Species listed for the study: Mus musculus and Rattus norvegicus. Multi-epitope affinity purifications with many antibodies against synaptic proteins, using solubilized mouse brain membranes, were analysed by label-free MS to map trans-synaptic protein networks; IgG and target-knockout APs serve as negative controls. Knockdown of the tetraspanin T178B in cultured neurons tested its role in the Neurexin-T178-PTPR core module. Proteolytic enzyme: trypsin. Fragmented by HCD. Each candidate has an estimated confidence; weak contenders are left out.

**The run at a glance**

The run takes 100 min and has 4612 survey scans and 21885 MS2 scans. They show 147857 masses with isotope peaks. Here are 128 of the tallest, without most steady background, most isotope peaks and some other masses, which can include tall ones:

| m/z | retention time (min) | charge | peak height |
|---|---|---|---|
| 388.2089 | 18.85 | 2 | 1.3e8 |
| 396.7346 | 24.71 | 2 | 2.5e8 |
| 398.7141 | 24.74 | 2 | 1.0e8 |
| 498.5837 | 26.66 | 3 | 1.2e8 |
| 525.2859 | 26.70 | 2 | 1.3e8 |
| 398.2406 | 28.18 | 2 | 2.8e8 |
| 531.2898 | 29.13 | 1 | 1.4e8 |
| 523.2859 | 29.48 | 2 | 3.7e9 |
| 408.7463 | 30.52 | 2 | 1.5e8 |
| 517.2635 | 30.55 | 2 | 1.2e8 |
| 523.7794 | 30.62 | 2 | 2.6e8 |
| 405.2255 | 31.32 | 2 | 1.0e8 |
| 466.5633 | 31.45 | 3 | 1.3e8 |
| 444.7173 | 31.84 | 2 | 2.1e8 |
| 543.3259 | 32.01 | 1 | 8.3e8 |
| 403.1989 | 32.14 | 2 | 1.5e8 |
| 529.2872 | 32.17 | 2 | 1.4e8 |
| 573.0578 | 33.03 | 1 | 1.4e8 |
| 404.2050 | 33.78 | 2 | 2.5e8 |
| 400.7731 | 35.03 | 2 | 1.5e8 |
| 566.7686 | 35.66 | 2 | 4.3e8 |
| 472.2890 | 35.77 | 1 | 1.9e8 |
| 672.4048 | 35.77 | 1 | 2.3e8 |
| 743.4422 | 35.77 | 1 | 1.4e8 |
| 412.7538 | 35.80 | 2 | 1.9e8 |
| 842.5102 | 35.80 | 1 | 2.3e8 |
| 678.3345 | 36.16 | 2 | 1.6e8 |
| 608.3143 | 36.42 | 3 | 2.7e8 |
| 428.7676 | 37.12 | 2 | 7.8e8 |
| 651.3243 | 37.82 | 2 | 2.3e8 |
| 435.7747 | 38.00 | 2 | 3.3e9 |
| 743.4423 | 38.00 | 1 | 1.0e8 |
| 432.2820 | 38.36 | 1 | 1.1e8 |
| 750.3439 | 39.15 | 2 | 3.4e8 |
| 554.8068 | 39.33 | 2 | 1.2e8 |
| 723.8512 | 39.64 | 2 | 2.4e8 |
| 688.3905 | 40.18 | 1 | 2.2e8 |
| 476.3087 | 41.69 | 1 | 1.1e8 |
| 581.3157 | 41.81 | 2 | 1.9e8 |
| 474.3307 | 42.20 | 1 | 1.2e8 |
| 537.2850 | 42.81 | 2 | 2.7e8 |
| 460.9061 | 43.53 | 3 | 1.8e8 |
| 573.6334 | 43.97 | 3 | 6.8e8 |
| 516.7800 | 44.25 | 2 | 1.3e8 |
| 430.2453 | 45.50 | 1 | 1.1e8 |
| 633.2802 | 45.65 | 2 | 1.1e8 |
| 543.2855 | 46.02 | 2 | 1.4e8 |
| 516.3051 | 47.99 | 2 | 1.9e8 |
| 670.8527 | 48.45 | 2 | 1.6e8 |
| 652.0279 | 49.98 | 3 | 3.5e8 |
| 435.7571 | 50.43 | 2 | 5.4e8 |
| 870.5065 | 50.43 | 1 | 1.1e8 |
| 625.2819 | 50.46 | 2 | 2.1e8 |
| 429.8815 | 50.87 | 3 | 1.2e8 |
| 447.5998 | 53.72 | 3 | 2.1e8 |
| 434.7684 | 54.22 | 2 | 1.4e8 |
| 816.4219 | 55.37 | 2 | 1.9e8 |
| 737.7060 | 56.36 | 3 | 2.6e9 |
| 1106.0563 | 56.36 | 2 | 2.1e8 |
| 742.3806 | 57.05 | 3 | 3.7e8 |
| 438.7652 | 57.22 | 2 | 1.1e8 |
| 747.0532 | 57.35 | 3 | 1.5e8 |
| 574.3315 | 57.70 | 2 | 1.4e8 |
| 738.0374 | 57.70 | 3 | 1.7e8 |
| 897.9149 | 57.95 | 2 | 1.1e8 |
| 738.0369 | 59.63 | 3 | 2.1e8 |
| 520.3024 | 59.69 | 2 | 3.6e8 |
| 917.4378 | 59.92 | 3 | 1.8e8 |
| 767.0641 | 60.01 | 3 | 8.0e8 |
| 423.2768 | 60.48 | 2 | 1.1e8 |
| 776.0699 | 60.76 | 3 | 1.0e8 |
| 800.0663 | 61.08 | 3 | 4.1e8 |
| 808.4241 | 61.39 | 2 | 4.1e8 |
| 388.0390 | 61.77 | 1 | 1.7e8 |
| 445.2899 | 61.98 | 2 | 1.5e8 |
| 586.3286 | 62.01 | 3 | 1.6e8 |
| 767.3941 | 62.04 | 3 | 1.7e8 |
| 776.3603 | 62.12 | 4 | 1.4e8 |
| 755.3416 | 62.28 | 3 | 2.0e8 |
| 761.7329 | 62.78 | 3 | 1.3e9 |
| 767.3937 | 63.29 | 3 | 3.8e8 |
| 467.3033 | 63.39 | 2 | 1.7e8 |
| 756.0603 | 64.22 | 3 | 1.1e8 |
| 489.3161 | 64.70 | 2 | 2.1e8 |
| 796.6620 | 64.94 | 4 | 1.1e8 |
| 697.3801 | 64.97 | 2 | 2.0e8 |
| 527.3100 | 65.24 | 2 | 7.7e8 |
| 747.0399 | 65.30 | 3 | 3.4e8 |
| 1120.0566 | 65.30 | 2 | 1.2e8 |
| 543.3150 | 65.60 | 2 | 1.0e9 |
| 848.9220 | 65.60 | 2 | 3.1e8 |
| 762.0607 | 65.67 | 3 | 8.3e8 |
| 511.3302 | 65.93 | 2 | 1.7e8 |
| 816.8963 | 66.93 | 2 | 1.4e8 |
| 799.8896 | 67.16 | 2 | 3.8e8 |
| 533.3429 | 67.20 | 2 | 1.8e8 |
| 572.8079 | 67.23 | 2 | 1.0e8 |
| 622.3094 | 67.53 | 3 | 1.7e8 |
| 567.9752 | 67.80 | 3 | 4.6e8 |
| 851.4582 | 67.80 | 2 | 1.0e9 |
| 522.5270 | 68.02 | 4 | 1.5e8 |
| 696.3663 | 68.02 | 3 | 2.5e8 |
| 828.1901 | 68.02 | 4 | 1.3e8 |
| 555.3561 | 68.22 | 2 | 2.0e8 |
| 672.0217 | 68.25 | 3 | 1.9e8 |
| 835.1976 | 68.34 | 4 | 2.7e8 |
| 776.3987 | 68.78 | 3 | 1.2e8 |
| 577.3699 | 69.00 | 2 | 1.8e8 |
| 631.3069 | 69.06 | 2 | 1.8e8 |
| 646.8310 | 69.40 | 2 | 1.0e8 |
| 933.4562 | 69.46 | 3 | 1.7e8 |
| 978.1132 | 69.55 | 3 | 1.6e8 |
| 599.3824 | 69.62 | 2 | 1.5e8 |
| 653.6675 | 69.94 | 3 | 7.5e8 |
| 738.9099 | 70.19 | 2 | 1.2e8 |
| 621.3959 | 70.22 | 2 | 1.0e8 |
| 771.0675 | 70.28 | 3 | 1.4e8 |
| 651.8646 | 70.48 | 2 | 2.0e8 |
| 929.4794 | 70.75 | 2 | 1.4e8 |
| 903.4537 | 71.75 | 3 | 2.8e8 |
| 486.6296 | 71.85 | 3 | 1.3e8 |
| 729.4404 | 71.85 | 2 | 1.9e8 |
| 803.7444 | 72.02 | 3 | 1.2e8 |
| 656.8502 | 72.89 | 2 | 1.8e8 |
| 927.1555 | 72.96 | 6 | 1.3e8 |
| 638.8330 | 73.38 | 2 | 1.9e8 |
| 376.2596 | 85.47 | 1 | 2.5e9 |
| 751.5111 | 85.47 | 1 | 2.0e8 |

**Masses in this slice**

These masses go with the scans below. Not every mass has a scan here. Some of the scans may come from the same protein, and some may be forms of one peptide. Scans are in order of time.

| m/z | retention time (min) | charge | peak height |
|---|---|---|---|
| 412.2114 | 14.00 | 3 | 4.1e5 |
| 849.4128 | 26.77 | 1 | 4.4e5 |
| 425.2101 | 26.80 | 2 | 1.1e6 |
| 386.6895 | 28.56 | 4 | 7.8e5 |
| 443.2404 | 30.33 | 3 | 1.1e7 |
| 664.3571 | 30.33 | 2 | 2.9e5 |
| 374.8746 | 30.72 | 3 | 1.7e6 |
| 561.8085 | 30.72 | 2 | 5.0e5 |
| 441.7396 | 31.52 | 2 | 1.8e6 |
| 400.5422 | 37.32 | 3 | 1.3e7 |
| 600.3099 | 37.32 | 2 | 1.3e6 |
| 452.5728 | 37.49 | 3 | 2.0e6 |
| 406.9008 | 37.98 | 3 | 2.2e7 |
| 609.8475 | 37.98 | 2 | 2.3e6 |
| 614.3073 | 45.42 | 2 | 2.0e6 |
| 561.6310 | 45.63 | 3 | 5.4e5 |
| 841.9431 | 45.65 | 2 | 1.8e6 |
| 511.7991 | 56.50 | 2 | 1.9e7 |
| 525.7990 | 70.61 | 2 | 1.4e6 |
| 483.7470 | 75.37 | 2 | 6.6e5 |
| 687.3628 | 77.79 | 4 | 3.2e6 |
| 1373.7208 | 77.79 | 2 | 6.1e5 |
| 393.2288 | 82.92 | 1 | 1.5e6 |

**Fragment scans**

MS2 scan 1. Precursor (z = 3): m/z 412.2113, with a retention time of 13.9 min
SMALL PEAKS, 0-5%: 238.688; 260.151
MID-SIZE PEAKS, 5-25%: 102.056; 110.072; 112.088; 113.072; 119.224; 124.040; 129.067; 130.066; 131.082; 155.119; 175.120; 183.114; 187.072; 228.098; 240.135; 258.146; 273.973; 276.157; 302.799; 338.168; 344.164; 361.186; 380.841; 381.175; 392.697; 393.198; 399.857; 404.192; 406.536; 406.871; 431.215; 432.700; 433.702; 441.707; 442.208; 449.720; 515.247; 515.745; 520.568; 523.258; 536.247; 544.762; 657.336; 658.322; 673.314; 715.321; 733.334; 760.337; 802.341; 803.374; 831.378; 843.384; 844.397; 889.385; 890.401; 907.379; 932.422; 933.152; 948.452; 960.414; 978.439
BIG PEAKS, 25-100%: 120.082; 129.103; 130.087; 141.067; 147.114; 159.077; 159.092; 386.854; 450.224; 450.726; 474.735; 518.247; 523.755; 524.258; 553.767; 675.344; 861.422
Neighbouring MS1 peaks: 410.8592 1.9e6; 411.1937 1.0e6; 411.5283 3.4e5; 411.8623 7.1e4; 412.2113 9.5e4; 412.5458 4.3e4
Possible identities:
- KASSWNREEK - 99%
Protein: Neuronal-specific septin-3 (Septin3, Q9WU34, Rattus norvegicus)
Peaks accounted for: 102.06 -> imm E; 112.09 -> imm R-NH3; 129.10 -> y1-H2O; 130.09 -> y1-NH3; 147.11 -> y1; 159.09 -> imm W; 183.11 -> b2-NH3; 258.15 -> y2-H2O; 276.16 -> y2; 406.54 -> parent-NH3 3+; 406.87 -> parent-NH3 3+ isotope; 431.22 -> y6 2+; 474.74 -> y7 2+; 518.25 -> y8 2+; 536.25 -> b9-NH3 2+; 544.76 -> b9 2+; 553.77 -> y9 2+; 657.34 -> y5-H2O; 658.32 -> y5-NH3; 675.34 -> y5; 844.40 -> y6-NH3; 861.42 -> y6; 948.45 -> y7

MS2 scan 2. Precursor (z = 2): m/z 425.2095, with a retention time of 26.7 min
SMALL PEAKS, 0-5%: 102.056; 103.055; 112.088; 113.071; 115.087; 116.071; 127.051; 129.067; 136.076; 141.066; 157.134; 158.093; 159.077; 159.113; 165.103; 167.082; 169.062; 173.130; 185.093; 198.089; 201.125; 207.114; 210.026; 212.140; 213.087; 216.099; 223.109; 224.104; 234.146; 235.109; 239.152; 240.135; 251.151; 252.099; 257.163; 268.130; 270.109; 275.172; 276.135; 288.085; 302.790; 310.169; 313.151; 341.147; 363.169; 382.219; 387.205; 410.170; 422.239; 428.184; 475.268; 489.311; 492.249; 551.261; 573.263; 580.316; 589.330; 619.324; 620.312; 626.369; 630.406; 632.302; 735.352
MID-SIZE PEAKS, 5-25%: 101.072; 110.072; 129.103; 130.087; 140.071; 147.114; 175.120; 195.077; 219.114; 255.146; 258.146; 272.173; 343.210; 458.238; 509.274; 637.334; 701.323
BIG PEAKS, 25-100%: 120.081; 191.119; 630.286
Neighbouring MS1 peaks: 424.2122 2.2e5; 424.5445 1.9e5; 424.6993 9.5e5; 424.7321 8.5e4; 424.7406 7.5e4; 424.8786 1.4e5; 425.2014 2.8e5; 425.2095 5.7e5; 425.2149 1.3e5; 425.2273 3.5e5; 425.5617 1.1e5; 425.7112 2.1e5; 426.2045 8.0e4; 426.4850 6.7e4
Possible identities:
- [-17.0265]-QTGASFQK - 99%
Protein: Secretory carrier-associated membrane protein (Scamp3, E9PTW1, Rattus norvegicus)
Peaks accounted for: 101.07 -> imm Q; 120.08 -> imm F; 129.07 -> internal-GA; 129.10 -> y1-H2O; 130.09 -> y1-NH3; 141.07 -> internal-TG-H2O; 147.11 -> y1; 159.08 -> internal-TG; 185.09 -> a2; 195.08 -> b2-H2O; 198.09 -> internal-GAS-H2O; 207.11 -> internal-SF-CO; 213.09 -> b2; 216.10 -> internal-GAS; 235.11 -> internal-SF; 252.10 -> b3-H2O; 257.16 -> y2-H2O; 258.15 -> y2-NH3; 270.11 -> b3; 275.17 -> y2; 276.14 -> internal-FQ; 310.17 -> y6-H2O 2+; 313.15 -> a4; 341.15 -> b4; 363.17 -> internal-SFQ; 410.17 -> b5-H2O; 422.24 -> y3; 428.18 -> b5; 492.25 -> y4-NH3; 509.27 -> y4; 580.32 -> y5; 619.32 -> y6-H2O; 620.31 -> y6-NH3; 637.33 -> y6

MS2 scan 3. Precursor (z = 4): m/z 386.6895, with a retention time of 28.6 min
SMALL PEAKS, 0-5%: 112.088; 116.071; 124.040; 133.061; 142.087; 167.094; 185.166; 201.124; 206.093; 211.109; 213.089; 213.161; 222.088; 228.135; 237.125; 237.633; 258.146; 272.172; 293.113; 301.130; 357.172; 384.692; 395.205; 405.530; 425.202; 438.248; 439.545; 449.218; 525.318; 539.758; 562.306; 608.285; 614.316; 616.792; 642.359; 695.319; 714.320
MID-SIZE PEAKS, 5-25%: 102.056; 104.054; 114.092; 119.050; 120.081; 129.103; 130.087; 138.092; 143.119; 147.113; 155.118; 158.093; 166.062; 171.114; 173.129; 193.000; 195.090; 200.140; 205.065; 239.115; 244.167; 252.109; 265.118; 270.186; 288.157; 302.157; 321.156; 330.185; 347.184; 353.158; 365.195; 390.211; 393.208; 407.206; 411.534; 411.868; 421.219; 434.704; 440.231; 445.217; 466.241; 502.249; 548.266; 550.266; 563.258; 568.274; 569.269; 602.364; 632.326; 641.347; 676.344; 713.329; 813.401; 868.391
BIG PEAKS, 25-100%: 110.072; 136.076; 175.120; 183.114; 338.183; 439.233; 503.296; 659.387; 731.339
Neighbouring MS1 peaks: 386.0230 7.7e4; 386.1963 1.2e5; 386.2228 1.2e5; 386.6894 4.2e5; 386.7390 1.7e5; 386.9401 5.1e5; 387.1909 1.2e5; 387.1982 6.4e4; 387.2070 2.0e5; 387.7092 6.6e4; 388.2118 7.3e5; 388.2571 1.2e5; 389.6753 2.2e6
Possible identities:
- [-18.0106]-EVTHNIHYETYR - 75%
- other - 25%
Protein: Neuronal-specific septin-3 (Septin3, Q9WU34, Rattus norvegicus), if the peptide is right
Peaks accounted for: 102.06 -> imm E; 110.07 -> imm H; 112.09 -> imm R-NH3; 136.08 -> imm Y; 158.09 -> y1-NH3; 173.13 -> internal-VT-CO; 175.12 -> y1; 183.11 -> a2; 200.14 -> internal-NI-CO; 201.12 -> internal-VT; 211.11 -> b2; 228.14 -> internal-NI; 237.13 -> internal-TY-CO; 239.12 -> internal-TH; 252.11 -> internal-HN; 265.12 -> internal-TY; 293.11 -> internal-YE; 301.13 -> internal-HY; 321.16 -> y2-NH3; 338.18 -> y2; 353.16 -> internal-THN; 357.17 -> y5-H2O 2+; 365.20 -> internal-HNI; 407.21 -> b7 2+; 411.53 -> y9 3+; 411.87 -> y9 3+ isotope; 421.22 -> y3-H2O; 434.70 -> y6 2+; 439.23 -> y3; 445.22 -> y10 3+; 449.22 -> b4; 466.24 -> internal-THNI; 539.76 -> y8-NH3 2+; 548.27 -> y8 2+; 550.27 -> y4-H2O; 563.26 -> b5; 568.27 -> y4; 608.29 -> y9-NH3 2+; 616.79 -> y9 2+; 676.34 -> b6; 713.33 -> y5-H2O; 714.32 -> y5-NH3; 731.34 -> y5; 813.40 -> b7; 868.39 -> y6

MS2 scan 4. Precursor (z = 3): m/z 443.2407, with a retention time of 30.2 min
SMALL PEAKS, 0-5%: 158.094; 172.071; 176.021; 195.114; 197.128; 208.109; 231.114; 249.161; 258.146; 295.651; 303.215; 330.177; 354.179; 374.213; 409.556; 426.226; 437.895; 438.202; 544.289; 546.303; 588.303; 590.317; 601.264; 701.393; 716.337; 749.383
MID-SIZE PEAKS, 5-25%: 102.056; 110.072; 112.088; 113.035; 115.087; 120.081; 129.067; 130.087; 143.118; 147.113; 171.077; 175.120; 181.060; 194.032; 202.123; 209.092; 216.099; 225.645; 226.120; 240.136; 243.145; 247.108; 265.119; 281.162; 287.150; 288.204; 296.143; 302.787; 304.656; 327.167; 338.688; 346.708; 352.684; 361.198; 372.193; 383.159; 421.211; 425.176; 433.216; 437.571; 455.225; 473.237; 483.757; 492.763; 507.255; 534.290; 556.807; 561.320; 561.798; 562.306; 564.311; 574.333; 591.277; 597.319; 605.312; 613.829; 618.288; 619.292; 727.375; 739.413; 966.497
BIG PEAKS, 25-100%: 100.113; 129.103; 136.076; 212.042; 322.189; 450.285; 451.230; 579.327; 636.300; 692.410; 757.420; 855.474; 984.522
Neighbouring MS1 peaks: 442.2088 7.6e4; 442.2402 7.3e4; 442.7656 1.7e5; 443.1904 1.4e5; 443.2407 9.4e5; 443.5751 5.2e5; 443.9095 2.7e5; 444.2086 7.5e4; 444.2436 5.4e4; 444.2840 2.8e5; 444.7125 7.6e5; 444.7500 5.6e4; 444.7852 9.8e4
Possible identities:
- TNKEYLEFRK - 99%
Protein: Nipsnap homolog 1 (Nipsnap1, A0A8I6ALY8, Rattus norvegicus)
Peaks accounted for: 102.06 -> imm E; 112.09 -> imm R-NH3; 120.08 -> imm F; 129.10 -> y1-H2O; 130.09 -> y1-NH3; 136.08 -> imm Y; 147.11 -> y1; 216.10 -> b2; 225.65 -> y3 2+; 240.14 -> internal-KE-H2O; 243.15 -> internal-NK; 258.15 -> internal-KE; 281.16 -> y4-H2O 2+; 303.22 -> y2; 327.17 -> b3-NH3; 346.71 -> y5 2+; 409.56 -> y9 3+; 421.21 -> internal-KEY; 450.29 -> y3; 455.23 -> b4-H2O; 473.24 -> b4; 483.76 -> y7-H2O 2+; 492.76 -> y7 2+; 534.29 -> internal-KEYL; 546.30 -> internal-LEFR; 556.81 -> y8 2+; 561.32 -> y4-H2O; 562.31 -> y4-NH3; 579.33 -> y4; 605.31 -> y9-NH3 2+; 613.83 -> y9 2+; 618.29 -> b5-H2O; 636.30 -> b5; 692.41 -> y5; 749.38 -> b6; 855.47 -> y6; 966.50 -> y7-H2O; 984.52 -> y7

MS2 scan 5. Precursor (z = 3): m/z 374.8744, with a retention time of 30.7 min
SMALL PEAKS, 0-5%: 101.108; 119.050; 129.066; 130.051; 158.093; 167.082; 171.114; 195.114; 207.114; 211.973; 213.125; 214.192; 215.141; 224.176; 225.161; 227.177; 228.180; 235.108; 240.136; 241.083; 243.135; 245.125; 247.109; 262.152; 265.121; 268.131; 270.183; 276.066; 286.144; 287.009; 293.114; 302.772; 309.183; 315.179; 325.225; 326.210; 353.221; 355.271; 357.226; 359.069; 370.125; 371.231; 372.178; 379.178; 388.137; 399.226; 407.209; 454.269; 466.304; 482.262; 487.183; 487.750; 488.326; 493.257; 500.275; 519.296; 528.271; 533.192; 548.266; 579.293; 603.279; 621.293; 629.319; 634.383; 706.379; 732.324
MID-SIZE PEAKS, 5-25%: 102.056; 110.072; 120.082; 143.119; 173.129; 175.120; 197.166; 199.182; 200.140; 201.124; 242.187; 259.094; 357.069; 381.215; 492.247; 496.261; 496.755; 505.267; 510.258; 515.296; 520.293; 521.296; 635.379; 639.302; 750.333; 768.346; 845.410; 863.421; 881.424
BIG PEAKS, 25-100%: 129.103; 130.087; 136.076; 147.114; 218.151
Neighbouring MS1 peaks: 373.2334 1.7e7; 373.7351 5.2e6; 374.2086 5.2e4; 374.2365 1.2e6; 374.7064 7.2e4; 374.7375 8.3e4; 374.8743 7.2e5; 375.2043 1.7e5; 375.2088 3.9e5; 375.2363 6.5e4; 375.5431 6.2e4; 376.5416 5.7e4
Possible identities:
- IKIEEEYAK - 99%
Protein: Growth arrest-specific protein 7 (Gas7, Q60780, Mus musculus)
Peaks accounted for: 101.11 -> imm K; 102.06 -> imm E; 129.10 -> y1-H2O; 130.09 -> y1-NH3; 136.08 -> imm Y; 147.11 -> y1; 200.14 -> y2-H2O; 201.12 -> y2-NH3; 207.11 -> internal-YA-CO; 214.19 -> a2; 215.14 -> internal-IE-CO; 218.15 -> y2; 224.18 -> b2-H2O; 225.16 -> b2-NH3; 235.11 -> internal-YA; 241.08 -> internal-EE-H2O; 242.19 -> b2; 243.14 -> internal-IE; 259.09 -> internal-EE; 265.12 -> internal-EY-CO; 293.11 -> internal-EY; 353.22 -> internal-KIE-H2O; 355.27 -> b3; 370.13 -> internal-EEE-H2O; 371.23 -> internal-KIE; 372.18 -> internal-IEE; 381.22 -> y3; 388.14 -> internal-EEE; 466.30 -> b4-H2O; 492.25 -> y4-H2O; 496.26 -> y8-H2O 2+; 496.76 -> y8-NH3 2+; 500.28 -> internal-KIEE; 505.27 -> y8 2+; 510.26 -> y4; 621.29 -> y5-H2O; 639.30 -> y5; 750.33 -> y6-H2O; 768.35 -> y6; 863.42 -> y7-H2O; 881.42 -> y7

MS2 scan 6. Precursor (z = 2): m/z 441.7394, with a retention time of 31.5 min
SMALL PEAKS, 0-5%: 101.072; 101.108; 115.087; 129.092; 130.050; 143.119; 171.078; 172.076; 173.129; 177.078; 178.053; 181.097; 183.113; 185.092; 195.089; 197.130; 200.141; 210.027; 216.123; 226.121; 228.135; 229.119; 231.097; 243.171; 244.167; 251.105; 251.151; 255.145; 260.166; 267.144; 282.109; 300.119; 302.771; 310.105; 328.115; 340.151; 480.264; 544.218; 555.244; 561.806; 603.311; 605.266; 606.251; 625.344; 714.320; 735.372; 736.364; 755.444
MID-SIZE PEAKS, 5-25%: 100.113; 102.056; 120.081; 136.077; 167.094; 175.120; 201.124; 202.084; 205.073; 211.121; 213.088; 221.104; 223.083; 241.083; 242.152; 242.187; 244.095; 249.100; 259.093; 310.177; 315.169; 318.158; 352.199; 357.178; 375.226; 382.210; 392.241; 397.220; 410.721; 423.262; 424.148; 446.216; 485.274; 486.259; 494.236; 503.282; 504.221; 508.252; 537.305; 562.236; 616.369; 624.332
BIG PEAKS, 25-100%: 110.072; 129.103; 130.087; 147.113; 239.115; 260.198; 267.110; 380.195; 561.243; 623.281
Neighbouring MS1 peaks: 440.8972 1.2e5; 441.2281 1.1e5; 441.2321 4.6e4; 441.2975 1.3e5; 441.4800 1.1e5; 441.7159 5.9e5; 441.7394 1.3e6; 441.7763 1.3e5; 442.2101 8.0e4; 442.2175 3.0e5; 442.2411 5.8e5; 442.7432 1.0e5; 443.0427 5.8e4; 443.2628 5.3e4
Possible identities:
- [+27.9949]-THLQDLK - 90%
Protein: Neuronal-specific septin-3 (Septin3, Q9WU34, Rattus norvegicus) (or a close relative)
Peaks accounted for: 101.07 -> imm Q; 101.11 -> imm K; 102.06 -> a1; 110.07 -> imm H; 129.10 -> y1-H2O; 130.05 -> b1; 130.09 -> y1-NH3; 147.11 -> y1; 201.12 -> internal-DL-CO; 229.12 -> internal-DL; 239.12 -> a2; 242.15 -> internal-LQ; 242.19 -> y2-H2O; 243.17 -> y2-NH3; 244.10 -> internal-QD; 249.10 -> b2-H2O; 251.15 -> internal-HL; 260.20 -> y2; 267.11 -> b2; 352.20 -> a3; 357.18 -> internal-LQD; 375.23 -> y3; 380.20 -> b3; 485.27 -> y4-H2O; 486.26 -> y4-NH3; 494.24 -> internal-HLQD; 503.28 -> y4; 508.25 -> b4; 605.27 -> b5-H2O; 606.25 -> b5-NH3; 616.37 -> y5; 623.28 -> b5; 736.36 -> b6

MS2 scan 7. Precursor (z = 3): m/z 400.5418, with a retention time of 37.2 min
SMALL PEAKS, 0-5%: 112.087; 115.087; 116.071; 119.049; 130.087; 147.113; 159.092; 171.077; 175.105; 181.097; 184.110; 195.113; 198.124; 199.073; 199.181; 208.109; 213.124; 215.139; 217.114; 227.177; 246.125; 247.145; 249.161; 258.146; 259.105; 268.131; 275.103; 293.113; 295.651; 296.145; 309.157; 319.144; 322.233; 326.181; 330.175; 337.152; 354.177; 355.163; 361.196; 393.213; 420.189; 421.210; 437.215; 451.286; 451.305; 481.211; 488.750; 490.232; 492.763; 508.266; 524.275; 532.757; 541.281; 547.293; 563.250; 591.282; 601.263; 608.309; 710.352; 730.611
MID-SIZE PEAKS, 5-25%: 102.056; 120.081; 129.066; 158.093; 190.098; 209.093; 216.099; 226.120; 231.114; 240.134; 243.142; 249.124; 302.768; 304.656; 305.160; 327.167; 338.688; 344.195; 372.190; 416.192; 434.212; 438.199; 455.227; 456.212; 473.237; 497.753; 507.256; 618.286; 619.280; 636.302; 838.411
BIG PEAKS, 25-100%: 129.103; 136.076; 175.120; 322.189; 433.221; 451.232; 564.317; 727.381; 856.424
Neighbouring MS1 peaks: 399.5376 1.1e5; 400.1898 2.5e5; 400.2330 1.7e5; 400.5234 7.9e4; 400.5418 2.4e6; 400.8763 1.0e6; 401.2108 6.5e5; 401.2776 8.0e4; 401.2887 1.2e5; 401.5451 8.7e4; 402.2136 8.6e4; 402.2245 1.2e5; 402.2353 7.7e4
Against scan 4, the neutral mass is about 128.10 Da lighter. Recurring here: scan 4's b2, b4 and b5. Moved by the same mass: that scan's y2 to 175.12 (y1 here), y3 to 322.19 (y2 here), y4 to 451.23 (y3 here), y5 to 564.32 (y4 here), y6 to 727.38 (y5 here).
Possible identities:
- TNKEYLEFR - 99%
Protein: Nipsnap homolog 1 (Nipsnap1, A0A8I6ALY8, Rattus norvegicus)
Peaks accounted for: 102.06 -> imm E; 112.09 -> imm R-NH3; 120.08 -> imm F; 136.08 -> imm Y; 158.09 -> y1-NH3; 175.12 -> y1; 199.07 -> b2-NH3; 216.10 -> b2; 217.11 -> y3-H2O 2+; 226.12 -> y3 2+; 240.13 -> internal-KE-H2O; 258.15 -> internal-KE; 275.10 -> internal-EY-H2O; 293.11 -> internal-EY; 305.16 -> y2-NH3; 322.19 -> y2; 326.18 -> b3-H2O; 327.17 -> b3-NH3; 344.20 -> b3; 354.18 -> internal-NKE-H2O; 372.19 -> internal-NKE; 421.21 -> internal-KEY; 433.22 -> y3-H2O; 451.23 -> y3; 455.23 -> b4-H2O; 456.21 -> b4-NH3; 473.24 -> b4; 492.76 -> y7 2+; 547.29 -> y4-NH3; 564.32 -> y4; 608.31 -> a5; 618.29 -> b5-H2O; 619.28 -> b5-NH3; 636.30 -> b5; 710.35 -> y5-NH3; 727.38 -> y5; 838.41 -> y6-H2O; 856.42 -> y6

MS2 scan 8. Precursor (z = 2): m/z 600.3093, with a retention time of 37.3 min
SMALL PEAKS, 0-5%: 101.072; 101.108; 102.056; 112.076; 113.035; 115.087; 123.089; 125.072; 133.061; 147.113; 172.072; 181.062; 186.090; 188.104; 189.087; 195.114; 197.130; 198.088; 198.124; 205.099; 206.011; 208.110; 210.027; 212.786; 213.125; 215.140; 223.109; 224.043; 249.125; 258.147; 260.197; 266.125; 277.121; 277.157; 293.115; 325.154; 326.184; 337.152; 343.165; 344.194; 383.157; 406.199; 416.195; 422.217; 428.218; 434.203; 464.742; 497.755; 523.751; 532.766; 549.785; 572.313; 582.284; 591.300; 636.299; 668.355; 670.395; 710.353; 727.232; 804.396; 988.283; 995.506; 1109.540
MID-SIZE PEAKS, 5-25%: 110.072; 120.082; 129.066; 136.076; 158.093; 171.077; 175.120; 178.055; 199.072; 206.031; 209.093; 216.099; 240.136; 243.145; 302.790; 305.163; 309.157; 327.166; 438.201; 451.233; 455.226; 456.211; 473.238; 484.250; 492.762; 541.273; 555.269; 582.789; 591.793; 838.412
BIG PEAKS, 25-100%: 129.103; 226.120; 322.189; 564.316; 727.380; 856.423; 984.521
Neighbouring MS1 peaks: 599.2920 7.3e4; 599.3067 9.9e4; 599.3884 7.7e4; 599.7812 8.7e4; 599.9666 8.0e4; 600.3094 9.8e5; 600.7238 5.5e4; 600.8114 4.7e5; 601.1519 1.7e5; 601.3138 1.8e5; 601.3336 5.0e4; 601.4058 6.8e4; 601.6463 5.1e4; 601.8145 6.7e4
Same neutral mass as scan 7, in a different charge state and at about the same time. Recurring here: scan 7's b5, y1, y2, y3, y4, y5, y6 and y7 2+.
Possible identities:
- TNKEYLEFR - 99%
Protein: Nipsnap homolog 1 (Nipsnap1, A0A8I6ALY8, Rattus norvegicus)
Peaks accounted for: 101.11 -> imm K; 102.06 -> imm E; 120.08 -> imm F; 136.08 -> imm Y; 158.09 -> y1-NH3; 175.12 -> y1; 188.10 -> a2; 198.09 -> b2-H2O; 199.07 -> b2-NH3; 216.10 -> b2; 240.14 -> internal-KE-H2O; 243.15 -> internal-NK; 249.13 -> internal-EF-CO; 258.15 -> internal-KE; 277.12 -> internal-EF; 277.16 -> internal-YL; 293.12 -> internal-EY; 305.16 -> y2-NH3; 322.19 -> y2; 326.18 -> b3-H2O; 327.17 -> b3-NH3; 344.19 -> b3; 406.20 -> internal-EYL; 434.20 -> y3-NH3; 451.23 -> y3; 455.23 -> b4-H2O; 456.21 -> b4-NH3; 473.24 -> b4; 484.25 -> y7-NH3 2+; 492.76 -> y7 2+; 541.27 -> y8-NH3 2+; 549.79 -> y8 2+; 564.32 -> y4; 591.30 -> parent-H2O 2+; 591.79 -> parent-NH3 2+; 636.30 -> b5; 710.35 -> y5-NH3; 727.38 -> y5; 838.41 -> y6-H2O; 856.42 -> y6; 984.52 -> y7

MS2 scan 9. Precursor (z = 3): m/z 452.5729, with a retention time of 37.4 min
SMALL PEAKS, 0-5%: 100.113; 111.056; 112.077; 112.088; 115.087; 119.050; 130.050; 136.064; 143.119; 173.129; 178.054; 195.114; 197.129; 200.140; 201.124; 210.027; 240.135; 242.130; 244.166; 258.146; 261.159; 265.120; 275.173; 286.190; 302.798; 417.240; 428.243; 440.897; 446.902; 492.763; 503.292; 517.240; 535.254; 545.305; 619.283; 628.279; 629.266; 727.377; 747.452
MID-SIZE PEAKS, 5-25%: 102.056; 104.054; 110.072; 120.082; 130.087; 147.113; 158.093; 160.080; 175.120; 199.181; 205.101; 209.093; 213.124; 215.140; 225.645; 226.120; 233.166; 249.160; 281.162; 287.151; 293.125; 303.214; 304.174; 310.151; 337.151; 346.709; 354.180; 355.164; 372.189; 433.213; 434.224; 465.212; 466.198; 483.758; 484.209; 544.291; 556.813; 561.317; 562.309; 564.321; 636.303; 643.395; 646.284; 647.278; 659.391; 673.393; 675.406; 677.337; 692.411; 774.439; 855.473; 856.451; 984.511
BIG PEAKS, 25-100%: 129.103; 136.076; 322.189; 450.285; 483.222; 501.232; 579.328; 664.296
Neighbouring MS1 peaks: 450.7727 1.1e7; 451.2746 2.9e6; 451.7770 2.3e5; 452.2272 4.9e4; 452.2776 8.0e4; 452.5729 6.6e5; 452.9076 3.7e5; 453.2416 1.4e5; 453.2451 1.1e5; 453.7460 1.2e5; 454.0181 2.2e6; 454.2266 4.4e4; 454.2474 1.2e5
Against scan 4, this peptide measures about 28.00 Da heavier. Recurring here: that scan's y3 2+, y4, y5, y5 2+, y6, y7, y7 2+ and y8 2+. Shifted by that mass: scan 4's b4 to 501.23, b5 to 664.30.
Possible identities:
- [+27.9949]-TNKEYLEFRK - 90%
Protein: Nipsnap homolog 1 (Nipsnap1, A0A8I6ALY8, Rattus norvegicus)
Peaks accounted for: 102.06 -> a1; 112.09 -> imm R-NH3; 120.08 -> imm F; 129.10 -> y1-H2O; 130.05 -> b1; 130.09 -> y1-NH3; 136.08 -> imm Y; 147.11 -> y1; 225.65 -> y3 2+; 240.14 -> internal-KE-H2O; 258.15 -> internal-KE; 281.16 -> y4-H2O 2+; 286.19 -> y2-NH3; 303.21 -> y2; 346.71 -> y5 2+; 354.18 -> b3-H2O; 355.16 -> b3-NH3; 372.19 -> b3; 428.24 -> y6 2+; 450.29 -> y3; 483.22 -> b4-H2O; 483.76 -> y7-H2O 2+; 484.21 -> b4-NH3; 492.76 -> y7 2+; 501.23 -> b4; 535.25 -> internal-NKEY; 556.81 -> y8 2+; 561.32 -> y4-H2O; 579.33 -> y4; 636.30 -> a5; 646.28 -> b5-H2O; 664.30 -> b5; 692.41 -> y5; 855.47 -> y6; 984.51 -> y7

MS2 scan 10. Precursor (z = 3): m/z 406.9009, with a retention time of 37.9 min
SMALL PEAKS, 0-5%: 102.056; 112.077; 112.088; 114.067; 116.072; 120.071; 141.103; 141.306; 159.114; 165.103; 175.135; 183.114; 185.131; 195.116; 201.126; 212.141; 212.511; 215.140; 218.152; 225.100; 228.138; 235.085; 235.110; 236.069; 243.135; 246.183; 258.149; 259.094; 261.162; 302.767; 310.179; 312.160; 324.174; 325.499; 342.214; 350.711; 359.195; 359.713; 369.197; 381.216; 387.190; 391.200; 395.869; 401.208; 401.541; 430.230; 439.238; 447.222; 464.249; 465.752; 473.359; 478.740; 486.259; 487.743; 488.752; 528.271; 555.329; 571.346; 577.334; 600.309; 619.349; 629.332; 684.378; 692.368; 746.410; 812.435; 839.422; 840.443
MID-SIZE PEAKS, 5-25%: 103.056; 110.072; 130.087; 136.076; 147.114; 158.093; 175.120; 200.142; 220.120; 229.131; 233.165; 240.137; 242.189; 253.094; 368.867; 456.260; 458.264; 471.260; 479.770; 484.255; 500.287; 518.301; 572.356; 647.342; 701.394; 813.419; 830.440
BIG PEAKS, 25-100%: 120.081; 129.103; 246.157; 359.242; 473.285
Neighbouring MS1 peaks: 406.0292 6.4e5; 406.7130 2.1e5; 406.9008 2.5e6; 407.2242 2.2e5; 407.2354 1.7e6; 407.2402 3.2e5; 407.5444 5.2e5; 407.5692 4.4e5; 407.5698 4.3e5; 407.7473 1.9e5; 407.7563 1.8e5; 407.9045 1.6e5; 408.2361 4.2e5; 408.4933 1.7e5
Possible identities:
- FLKEEVNIAR - 99%
Protein: Neuronal-specific septin-3 (Septin3, Q9WU34, Rattus norvegicus)
Peaks accounted for: 102.06 -> imm E; 112.09 -> imm R-NH3; 120.08 -> imm F; 158.09 -> y1-NH3; 175.12 -> y1; 185.13 -> internal-IA; 229.13 -> y2-NH3; 233.17 -> a2; 242.19 -> internal-LK; 246.16 -> y2; 259.09 -> internal-EE; 261.16 -> b2; 324.17 -> b5 2+; 342.21 -> y3-NH3; 359.24 -> y3; 387.19 -> internal-KEE; 456.26 -> y4-NH3; 471.26 -> y8-NH3 2+; 473.29 -> y4; 479.77 -> y8 2+; 486.26 -> internal-KEEV; 500.29 -> b4-H2O; 518.30 -> b4; 555.33 -> y5-NH3; 572.36 -> y5; 619.35 -> a5; 629.33 -> b5-H2O; 647.34 -> b5; 701.39 -> y6; 746.41 -> b6; 812.44 -> y7-H2O; 813.42 -> y7-NH3; 830.44 -> y7

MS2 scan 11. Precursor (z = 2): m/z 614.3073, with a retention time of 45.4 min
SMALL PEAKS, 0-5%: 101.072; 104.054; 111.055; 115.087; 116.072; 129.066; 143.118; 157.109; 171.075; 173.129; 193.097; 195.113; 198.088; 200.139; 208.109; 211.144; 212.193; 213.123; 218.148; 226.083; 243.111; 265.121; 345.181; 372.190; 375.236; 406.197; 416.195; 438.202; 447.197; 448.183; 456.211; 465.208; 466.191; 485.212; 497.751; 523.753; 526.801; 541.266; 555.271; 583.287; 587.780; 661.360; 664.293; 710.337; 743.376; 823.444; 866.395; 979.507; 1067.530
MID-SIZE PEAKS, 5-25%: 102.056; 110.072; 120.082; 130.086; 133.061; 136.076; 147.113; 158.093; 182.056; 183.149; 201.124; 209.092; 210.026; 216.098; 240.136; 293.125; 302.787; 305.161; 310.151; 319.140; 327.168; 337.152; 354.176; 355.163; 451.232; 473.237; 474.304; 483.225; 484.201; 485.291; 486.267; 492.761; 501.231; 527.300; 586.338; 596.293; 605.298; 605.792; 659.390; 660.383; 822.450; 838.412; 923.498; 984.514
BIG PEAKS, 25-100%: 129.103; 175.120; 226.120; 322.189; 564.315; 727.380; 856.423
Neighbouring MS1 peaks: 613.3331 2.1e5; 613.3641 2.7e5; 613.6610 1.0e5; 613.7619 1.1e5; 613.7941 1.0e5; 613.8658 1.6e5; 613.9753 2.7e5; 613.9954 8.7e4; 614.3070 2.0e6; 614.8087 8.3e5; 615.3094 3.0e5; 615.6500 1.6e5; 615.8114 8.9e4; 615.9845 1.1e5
Possible identities: no confident match

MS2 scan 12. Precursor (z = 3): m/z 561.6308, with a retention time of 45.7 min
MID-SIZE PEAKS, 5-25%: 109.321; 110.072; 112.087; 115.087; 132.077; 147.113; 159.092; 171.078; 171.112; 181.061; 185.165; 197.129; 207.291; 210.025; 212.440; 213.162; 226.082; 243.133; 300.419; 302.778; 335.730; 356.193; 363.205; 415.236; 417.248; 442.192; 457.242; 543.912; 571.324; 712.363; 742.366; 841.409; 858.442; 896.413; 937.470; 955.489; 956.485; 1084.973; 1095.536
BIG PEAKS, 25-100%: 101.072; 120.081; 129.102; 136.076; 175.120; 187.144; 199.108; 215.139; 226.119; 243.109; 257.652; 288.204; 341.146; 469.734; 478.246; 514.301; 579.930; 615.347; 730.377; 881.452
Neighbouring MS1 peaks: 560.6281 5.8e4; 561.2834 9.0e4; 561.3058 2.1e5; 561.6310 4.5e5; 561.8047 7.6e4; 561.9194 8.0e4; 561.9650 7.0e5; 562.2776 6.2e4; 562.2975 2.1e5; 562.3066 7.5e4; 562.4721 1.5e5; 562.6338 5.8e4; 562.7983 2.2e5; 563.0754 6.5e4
Possible identities:
- TLNQLGTPQDTPELR - 99%
Protein: Syntaxin-7 (Stx7, O70257, Rattus norvegicus)
Peaks accounted for: 101.07 -> imm Q; 112.09 -> imm R-NH3; 171.11 -> internal-LG; 175.12 -> y1; 187.14 -> a2; 197.13 -> b2-H2O; 199.11 -> internal-TP; 215.14 -> b2; 226.12 -> internal-PQ; 243.11 -> internal-NQ; 243.13 -> internal-EL; 257.65 -> y4 2+; 288.20 -> y2; 341.15 -> internal-PQD; 356.19 -> internal-LNQ; 417.25 -> y3; 442.19 -> internal-TPQD; 457.24 -> b4; 469.73 -> y8-NH3 2+; 478.25 -> y8 2+; 514.30 -> y4; 615.35 -> y5; 712.36 -> y6-H2O; 730.38 -> y6; 841.41 -> y7-NH3; 858.44 -> y7; 937.47 -> y8-H2O; 955.49 -> y8

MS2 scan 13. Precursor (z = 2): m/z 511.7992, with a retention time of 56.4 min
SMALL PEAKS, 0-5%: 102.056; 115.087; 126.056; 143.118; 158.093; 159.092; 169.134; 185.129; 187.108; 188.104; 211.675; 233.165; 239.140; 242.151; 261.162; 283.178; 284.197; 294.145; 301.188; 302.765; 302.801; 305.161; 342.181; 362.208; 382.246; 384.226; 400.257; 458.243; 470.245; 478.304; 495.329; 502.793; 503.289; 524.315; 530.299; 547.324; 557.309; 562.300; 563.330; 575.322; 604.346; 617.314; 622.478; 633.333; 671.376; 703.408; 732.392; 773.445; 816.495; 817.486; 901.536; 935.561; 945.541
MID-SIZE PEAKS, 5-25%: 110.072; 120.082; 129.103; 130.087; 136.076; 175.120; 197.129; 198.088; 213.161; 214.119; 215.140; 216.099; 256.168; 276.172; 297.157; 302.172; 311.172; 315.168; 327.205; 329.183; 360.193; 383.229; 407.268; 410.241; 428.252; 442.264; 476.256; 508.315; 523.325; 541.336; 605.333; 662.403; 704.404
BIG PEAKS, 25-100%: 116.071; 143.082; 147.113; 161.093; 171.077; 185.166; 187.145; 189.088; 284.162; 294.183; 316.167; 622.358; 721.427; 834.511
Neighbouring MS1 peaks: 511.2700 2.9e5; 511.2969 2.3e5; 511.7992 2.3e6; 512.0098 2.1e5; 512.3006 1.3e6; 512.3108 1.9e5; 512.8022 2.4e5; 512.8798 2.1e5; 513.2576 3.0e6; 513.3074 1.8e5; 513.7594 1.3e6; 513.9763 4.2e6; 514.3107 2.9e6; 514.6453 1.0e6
Possible identities:
- STLVNTLFK - 99%
Protein: Neuronal-specific septin-3 (Septin3, Q9WU34, Rattus norvegicus)
Peaks accounted for: 120.08 -> imm F; 129.10 -> y1-H2O; 130.09 -> y1-NH3; 147.11 -> y1; 161.09 -> a2; 171.08 -> b2-H2O; 185.17 -> internal-LV-CO; 187.15 -> internal-TL-CO; 188.10 -> internal-NT-CO; 189.09 -> b2; 197.13 -> internal-TL-H2O; 198.09 -> internal-NT-H2O; 213.16 -> internal-LV; 214.12 -> internal-VN; 215.14 -> internal-TL; 216.10 -> internal-NT; 233.17 -> internal-LF-CO; 261.16 -> internal-LF; 276.17 -> y2-H2O; 284.16 -> b3-H2O; 294.18 -> y2; 297.16 -> internal-VNT-H2O; 302.17 -> b3; 311.17 -> internal-NTL-H2O; 315.17 -> internal-VNT; 327.21 -> internal-LVN; 329.18 -> internal-NTL; 362.21 -> internal-TLF; 383.23 -> b4-H2O; 407.27 -> y3; 428.25 -> internal-TLVN; 476.26 -> internal-NTLF; 502.79 -> parent-H2O 2+; 503.29 -> parent-NH3 2+; 508.32 -> y4; 604.35 -> y5-H2O; 605.33 -> y5-NH3; 622.36 -> y5; 704.40 -> y6-NH3; 721.43 -> y6; 816.50 -> y7-H2O; 817.49 -> y7-NH3; 834.51 -> y7; 935.56 -> y8

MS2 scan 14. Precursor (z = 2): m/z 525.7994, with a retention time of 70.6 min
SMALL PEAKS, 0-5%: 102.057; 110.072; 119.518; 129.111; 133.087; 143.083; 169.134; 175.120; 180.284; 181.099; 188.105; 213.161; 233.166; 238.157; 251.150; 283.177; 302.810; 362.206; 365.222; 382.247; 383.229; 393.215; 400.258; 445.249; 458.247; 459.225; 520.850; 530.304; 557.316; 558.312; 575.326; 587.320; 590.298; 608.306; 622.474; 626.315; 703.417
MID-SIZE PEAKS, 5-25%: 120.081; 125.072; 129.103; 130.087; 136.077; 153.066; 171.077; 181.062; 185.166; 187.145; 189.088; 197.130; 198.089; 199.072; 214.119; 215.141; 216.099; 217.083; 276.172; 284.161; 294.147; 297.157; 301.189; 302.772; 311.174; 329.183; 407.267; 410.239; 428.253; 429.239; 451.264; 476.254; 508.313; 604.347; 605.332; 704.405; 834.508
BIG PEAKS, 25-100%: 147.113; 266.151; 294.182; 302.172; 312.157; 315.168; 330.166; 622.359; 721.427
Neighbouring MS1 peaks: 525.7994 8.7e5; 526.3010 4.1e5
Relative to scan 13, this peptide measures about 28.00 Da heavier. Shared peaks include scan 13's y1, y2, y3, y4, y5, y6 and y7. Moved by the same mass: that scan's b2 to 217.08, b3 to 330.17.
Possible identities:
- [+27.9949]-STLVNTLFK - 85%
- other - 15%
Protein: Neuronal-specific septin-3 (Septin3, Q9WU34, Rattus norvegicus)
Peaks accounted for: 120.08 -> imm F; 129.10 -> y1-H2O; 130.09 -> y1-NH3; 147.11 -> y1; 185.17 -> internal-LV-CO; 187.15 -> internal-TL-CO; 188.11 -> internal-NT-CO; 189.09 -> a2; 197.13 -> internal-TL-H2O; 198.09 -> internal-NT-H2O; 199.07 -> b2-H2O; 213.16 -> internal-LV; 214.12 -> internal-VN; 215.14 -> internal-TL; 216.10 -> internal-NT; 217.08 -> b2; 276.17 -> y2-H2O; 294.18 -> y2; 297.16 -> internal-VNT-H2O; 302.17 -> a3; 311.17 -> internal-NTL-H2O; 312.16 -> b3-H2O; 315.17 -> internal-VNT; 329.18 -> internal-NTL; 330.17 -> b3; 362.21 -> internal-TLF; 407.27 -> y3; 428.25 -> internal-TLVN; 429.24 -> b4; 476.25 -> internal-NTLF; 508.31 -> y4; 604.35 -> y5-H2O; 605.33 -> y5-NH3; 622.36 -> y5; 626.32 -> b6-H2O; 703.42 -> y6-H2O; 704.41 -> y6-NH3; 721.43 -> y6; 834.51 -> y7

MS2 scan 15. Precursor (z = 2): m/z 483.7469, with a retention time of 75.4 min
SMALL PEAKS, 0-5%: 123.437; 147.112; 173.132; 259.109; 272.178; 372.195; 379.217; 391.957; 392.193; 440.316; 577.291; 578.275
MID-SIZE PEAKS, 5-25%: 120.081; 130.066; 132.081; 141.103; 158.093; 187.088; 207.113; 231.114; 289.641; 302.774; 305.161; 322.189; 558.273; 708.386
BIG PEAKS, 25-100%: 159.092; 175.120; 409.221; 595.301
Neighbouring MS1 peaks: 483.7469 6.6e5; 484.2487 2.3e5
Possible identities:
- [-17.0265]-QFLWSFR - 99%
Protein: Cytohesin-2 (Cyth2, P63034, Mus musculus) (or a close relative)
Peaks accounted for: 120.08 -> imm F; 158.09 -> y1-NH3; 159.09 -> imm W; 175.12 -> y1; 231.11 -> a2; 259.11 -> b2; 289.64 -> y4-NH3 2+; 305.16 -> y2-NH3; 322.19 -> y2; 372.20 -> b3; 392.19 -> y3-NH3; 409.22 -> y3; 558.27 -> b4; 577.29 -> y4-H2O; 578.28 -> y4-NH3; 595.30 -> y4; 708.39 -> y5

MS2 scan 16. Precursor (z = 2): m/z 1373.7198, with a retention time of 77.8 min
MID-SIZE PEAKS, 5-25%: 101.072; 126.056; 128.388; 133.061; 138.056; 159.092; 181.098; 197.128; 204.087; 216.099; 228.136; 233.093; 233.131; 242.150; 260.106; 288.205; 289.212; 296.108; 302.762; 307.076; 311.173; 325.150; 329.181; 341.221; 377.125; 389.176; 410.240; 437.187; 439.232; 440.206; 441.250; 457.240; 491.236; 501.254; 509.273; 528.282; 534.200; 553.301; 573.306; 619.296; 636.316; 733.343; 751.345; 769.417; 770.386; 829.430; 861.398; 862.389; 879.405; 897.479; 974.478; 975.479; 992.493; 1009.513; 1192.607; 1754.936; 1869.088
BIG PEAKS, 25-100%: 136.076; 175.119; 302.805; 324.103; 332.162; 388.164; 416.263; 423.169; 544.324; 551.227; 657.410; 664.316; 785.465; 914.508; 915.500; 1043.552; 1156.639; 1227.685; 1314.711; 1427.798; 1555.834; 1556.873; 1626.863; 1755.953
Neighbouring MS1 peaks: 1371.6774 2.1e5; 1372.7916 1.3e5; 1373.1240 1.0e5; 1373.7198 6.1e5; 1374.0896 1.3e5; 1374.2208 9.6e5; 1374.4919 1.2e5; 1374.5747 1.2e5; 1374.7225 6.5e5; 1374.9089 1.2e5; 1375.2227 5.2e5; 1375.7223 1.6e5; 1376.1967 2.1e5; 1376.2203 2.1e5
Possible identities:
- YC[+57.0215]VQLSQIQAQISALEEQLQQIR - 99%
Protein: Keratin, type I cytoskeletal 10 (KRT10, P13645, Homo sapiens) (or a close relative), a common contaminant
Peaks accounted for: 101.07 -> imm Q; 136.08 -> imm Y; 175.12 -> y1; 216.10 -> internal-SQ; 228.14 -> internal-VQ; 242.15 -> internal-QL; 260.11 -> internal-C[+57.0215]V; 288.21 -> y2; 296.11 -> a2; 311.17 -> internal-QLS-H2O; 324.10 -> b2; 329.18 -> internal-QLS; 341.22 -> internal-VQL; 388.16 -> internal-C[+57.0215]VQ; 416.26 -> y3; 423.17 -> b3; 441.25 -> internal-QIQA; 457.24 -> internal-QLSQ; 501.25 -> internal-C[+57.0215]VQL; 534.20 -> b4-NH3; 544.32 -> y4; 551.23 -> b4; 636.32 -> a5; 657.41 -> y5; 664.32 -> b5; 733.34 -> b6-H2O; 751.35 -> b6; 769.42 -> y13-H2O 2+; 785.47 -> y6; 861.40 -> b7-H2O; 862.39 -> b7-NH3; 879.41 -> b7; 897.48 -> y7-NH3; 914.51 -> y7; 974.48 -> b8-H2O; 975.48 -> b8-NH3; 992.49 -> b8; 1043.55 -> y8; 1156.64 -> y9; 1227.69 -> y10; 1314.71 -> y11; 1427.80 -> y12; 1555.83 -> y13; 1626.86 -> y14; 1754.94 -> y15; 1755.95 -> y15 isotope

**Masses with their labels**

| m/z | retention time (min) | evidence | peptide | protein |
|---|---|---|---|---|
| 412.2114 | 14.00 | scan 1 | KASSWNREEK | Septin3 |
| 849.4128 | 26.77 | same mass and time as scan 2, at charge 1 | [-17.0265]-QTGASFQK | Scamp3 |
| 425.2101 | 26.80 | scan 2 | [-17.0265]-QTGASFQK | Scamp3 |
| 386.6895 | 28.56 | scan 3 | [-18.0106]-EVTHNIHYETYR (uncertain) | Septin3, if the peptide is right |
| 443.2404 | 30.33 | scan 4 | TNKEYLEFRK | Nipsnap1 |
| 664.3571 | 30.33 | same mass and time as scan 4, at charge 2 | TNKEYLEFRK | Nipsnap1 |
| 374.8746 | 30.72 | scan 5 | IKIEEEYAK | Gas7 |
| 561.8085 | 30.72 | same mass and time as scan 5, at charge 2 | IKIEEEYAK | Gas7 |
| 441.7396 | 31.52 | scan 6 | [+27.9949]-THLQDLK | Septin3 (or a close relative) |
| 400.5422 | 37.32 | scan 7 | TNKEYLEFR | Nipsnap1 |
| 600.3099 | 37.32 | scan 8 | TNKEYLEFR | Nipsnap1 |
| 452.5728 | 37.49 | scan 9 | [+27.9949]-TNKEYLEFRK | Nipsnap1 |
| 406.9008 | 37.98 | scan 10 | FLKEEVNIAR | Septin3 |
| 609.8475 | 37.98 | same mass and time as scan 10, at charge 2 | FLKEEVNIAR | Septin3 |
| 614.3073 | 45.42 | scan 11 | unassigned | - |
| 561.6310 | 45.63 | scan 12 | TLNQLGTPQDTPELR | Stx7 |
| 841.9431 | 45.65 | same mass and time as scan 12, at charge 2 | TLNQLGTPQDTPELR | Stx7 |
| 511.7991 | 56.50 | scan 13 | STLVNTLFK | Septin3 |
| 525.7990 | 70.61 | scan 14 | [+27.9949]-STLVNTLFK | Septin3 |
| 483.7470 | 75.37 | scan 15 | [-17.0265]-QFLWSFR | Cyth2 (or a close relative) |
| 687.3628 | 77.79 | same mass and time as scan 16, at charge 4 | YC[+57.0215]VQLSQIQAQISALEEQLQQIR | KRT10 of Homo sapiens (or a close relative), a contaminant |
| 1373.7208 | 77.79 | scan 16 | YC[+57.0215]VQLSQIQAQISALEEQLQQIR | KRT10 of Homo sapiens (or a close relative), a contaminant |
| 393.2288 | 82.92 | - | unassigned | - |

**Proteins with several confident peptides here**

- Scans 1, 6, 10, 13 and 14: 4 peptides of Neuronal-specific septin-3 (Septin3, Q9WU34, Rattus norvegicus). These scans cover residues 75-83, 89-98, 153-162 and 307-313 of its 358 residues. 1 of the peptides could also come from a close relative. Scan 3 may belong here too.
- Scans 4, 7, 8 and 9: 2 peptides of Nipsnap homolog 1 (Nipsnap1, A0A8I6ALY8, Rattus norvegicus). These scans cover residues 174-183 of its 314 residues.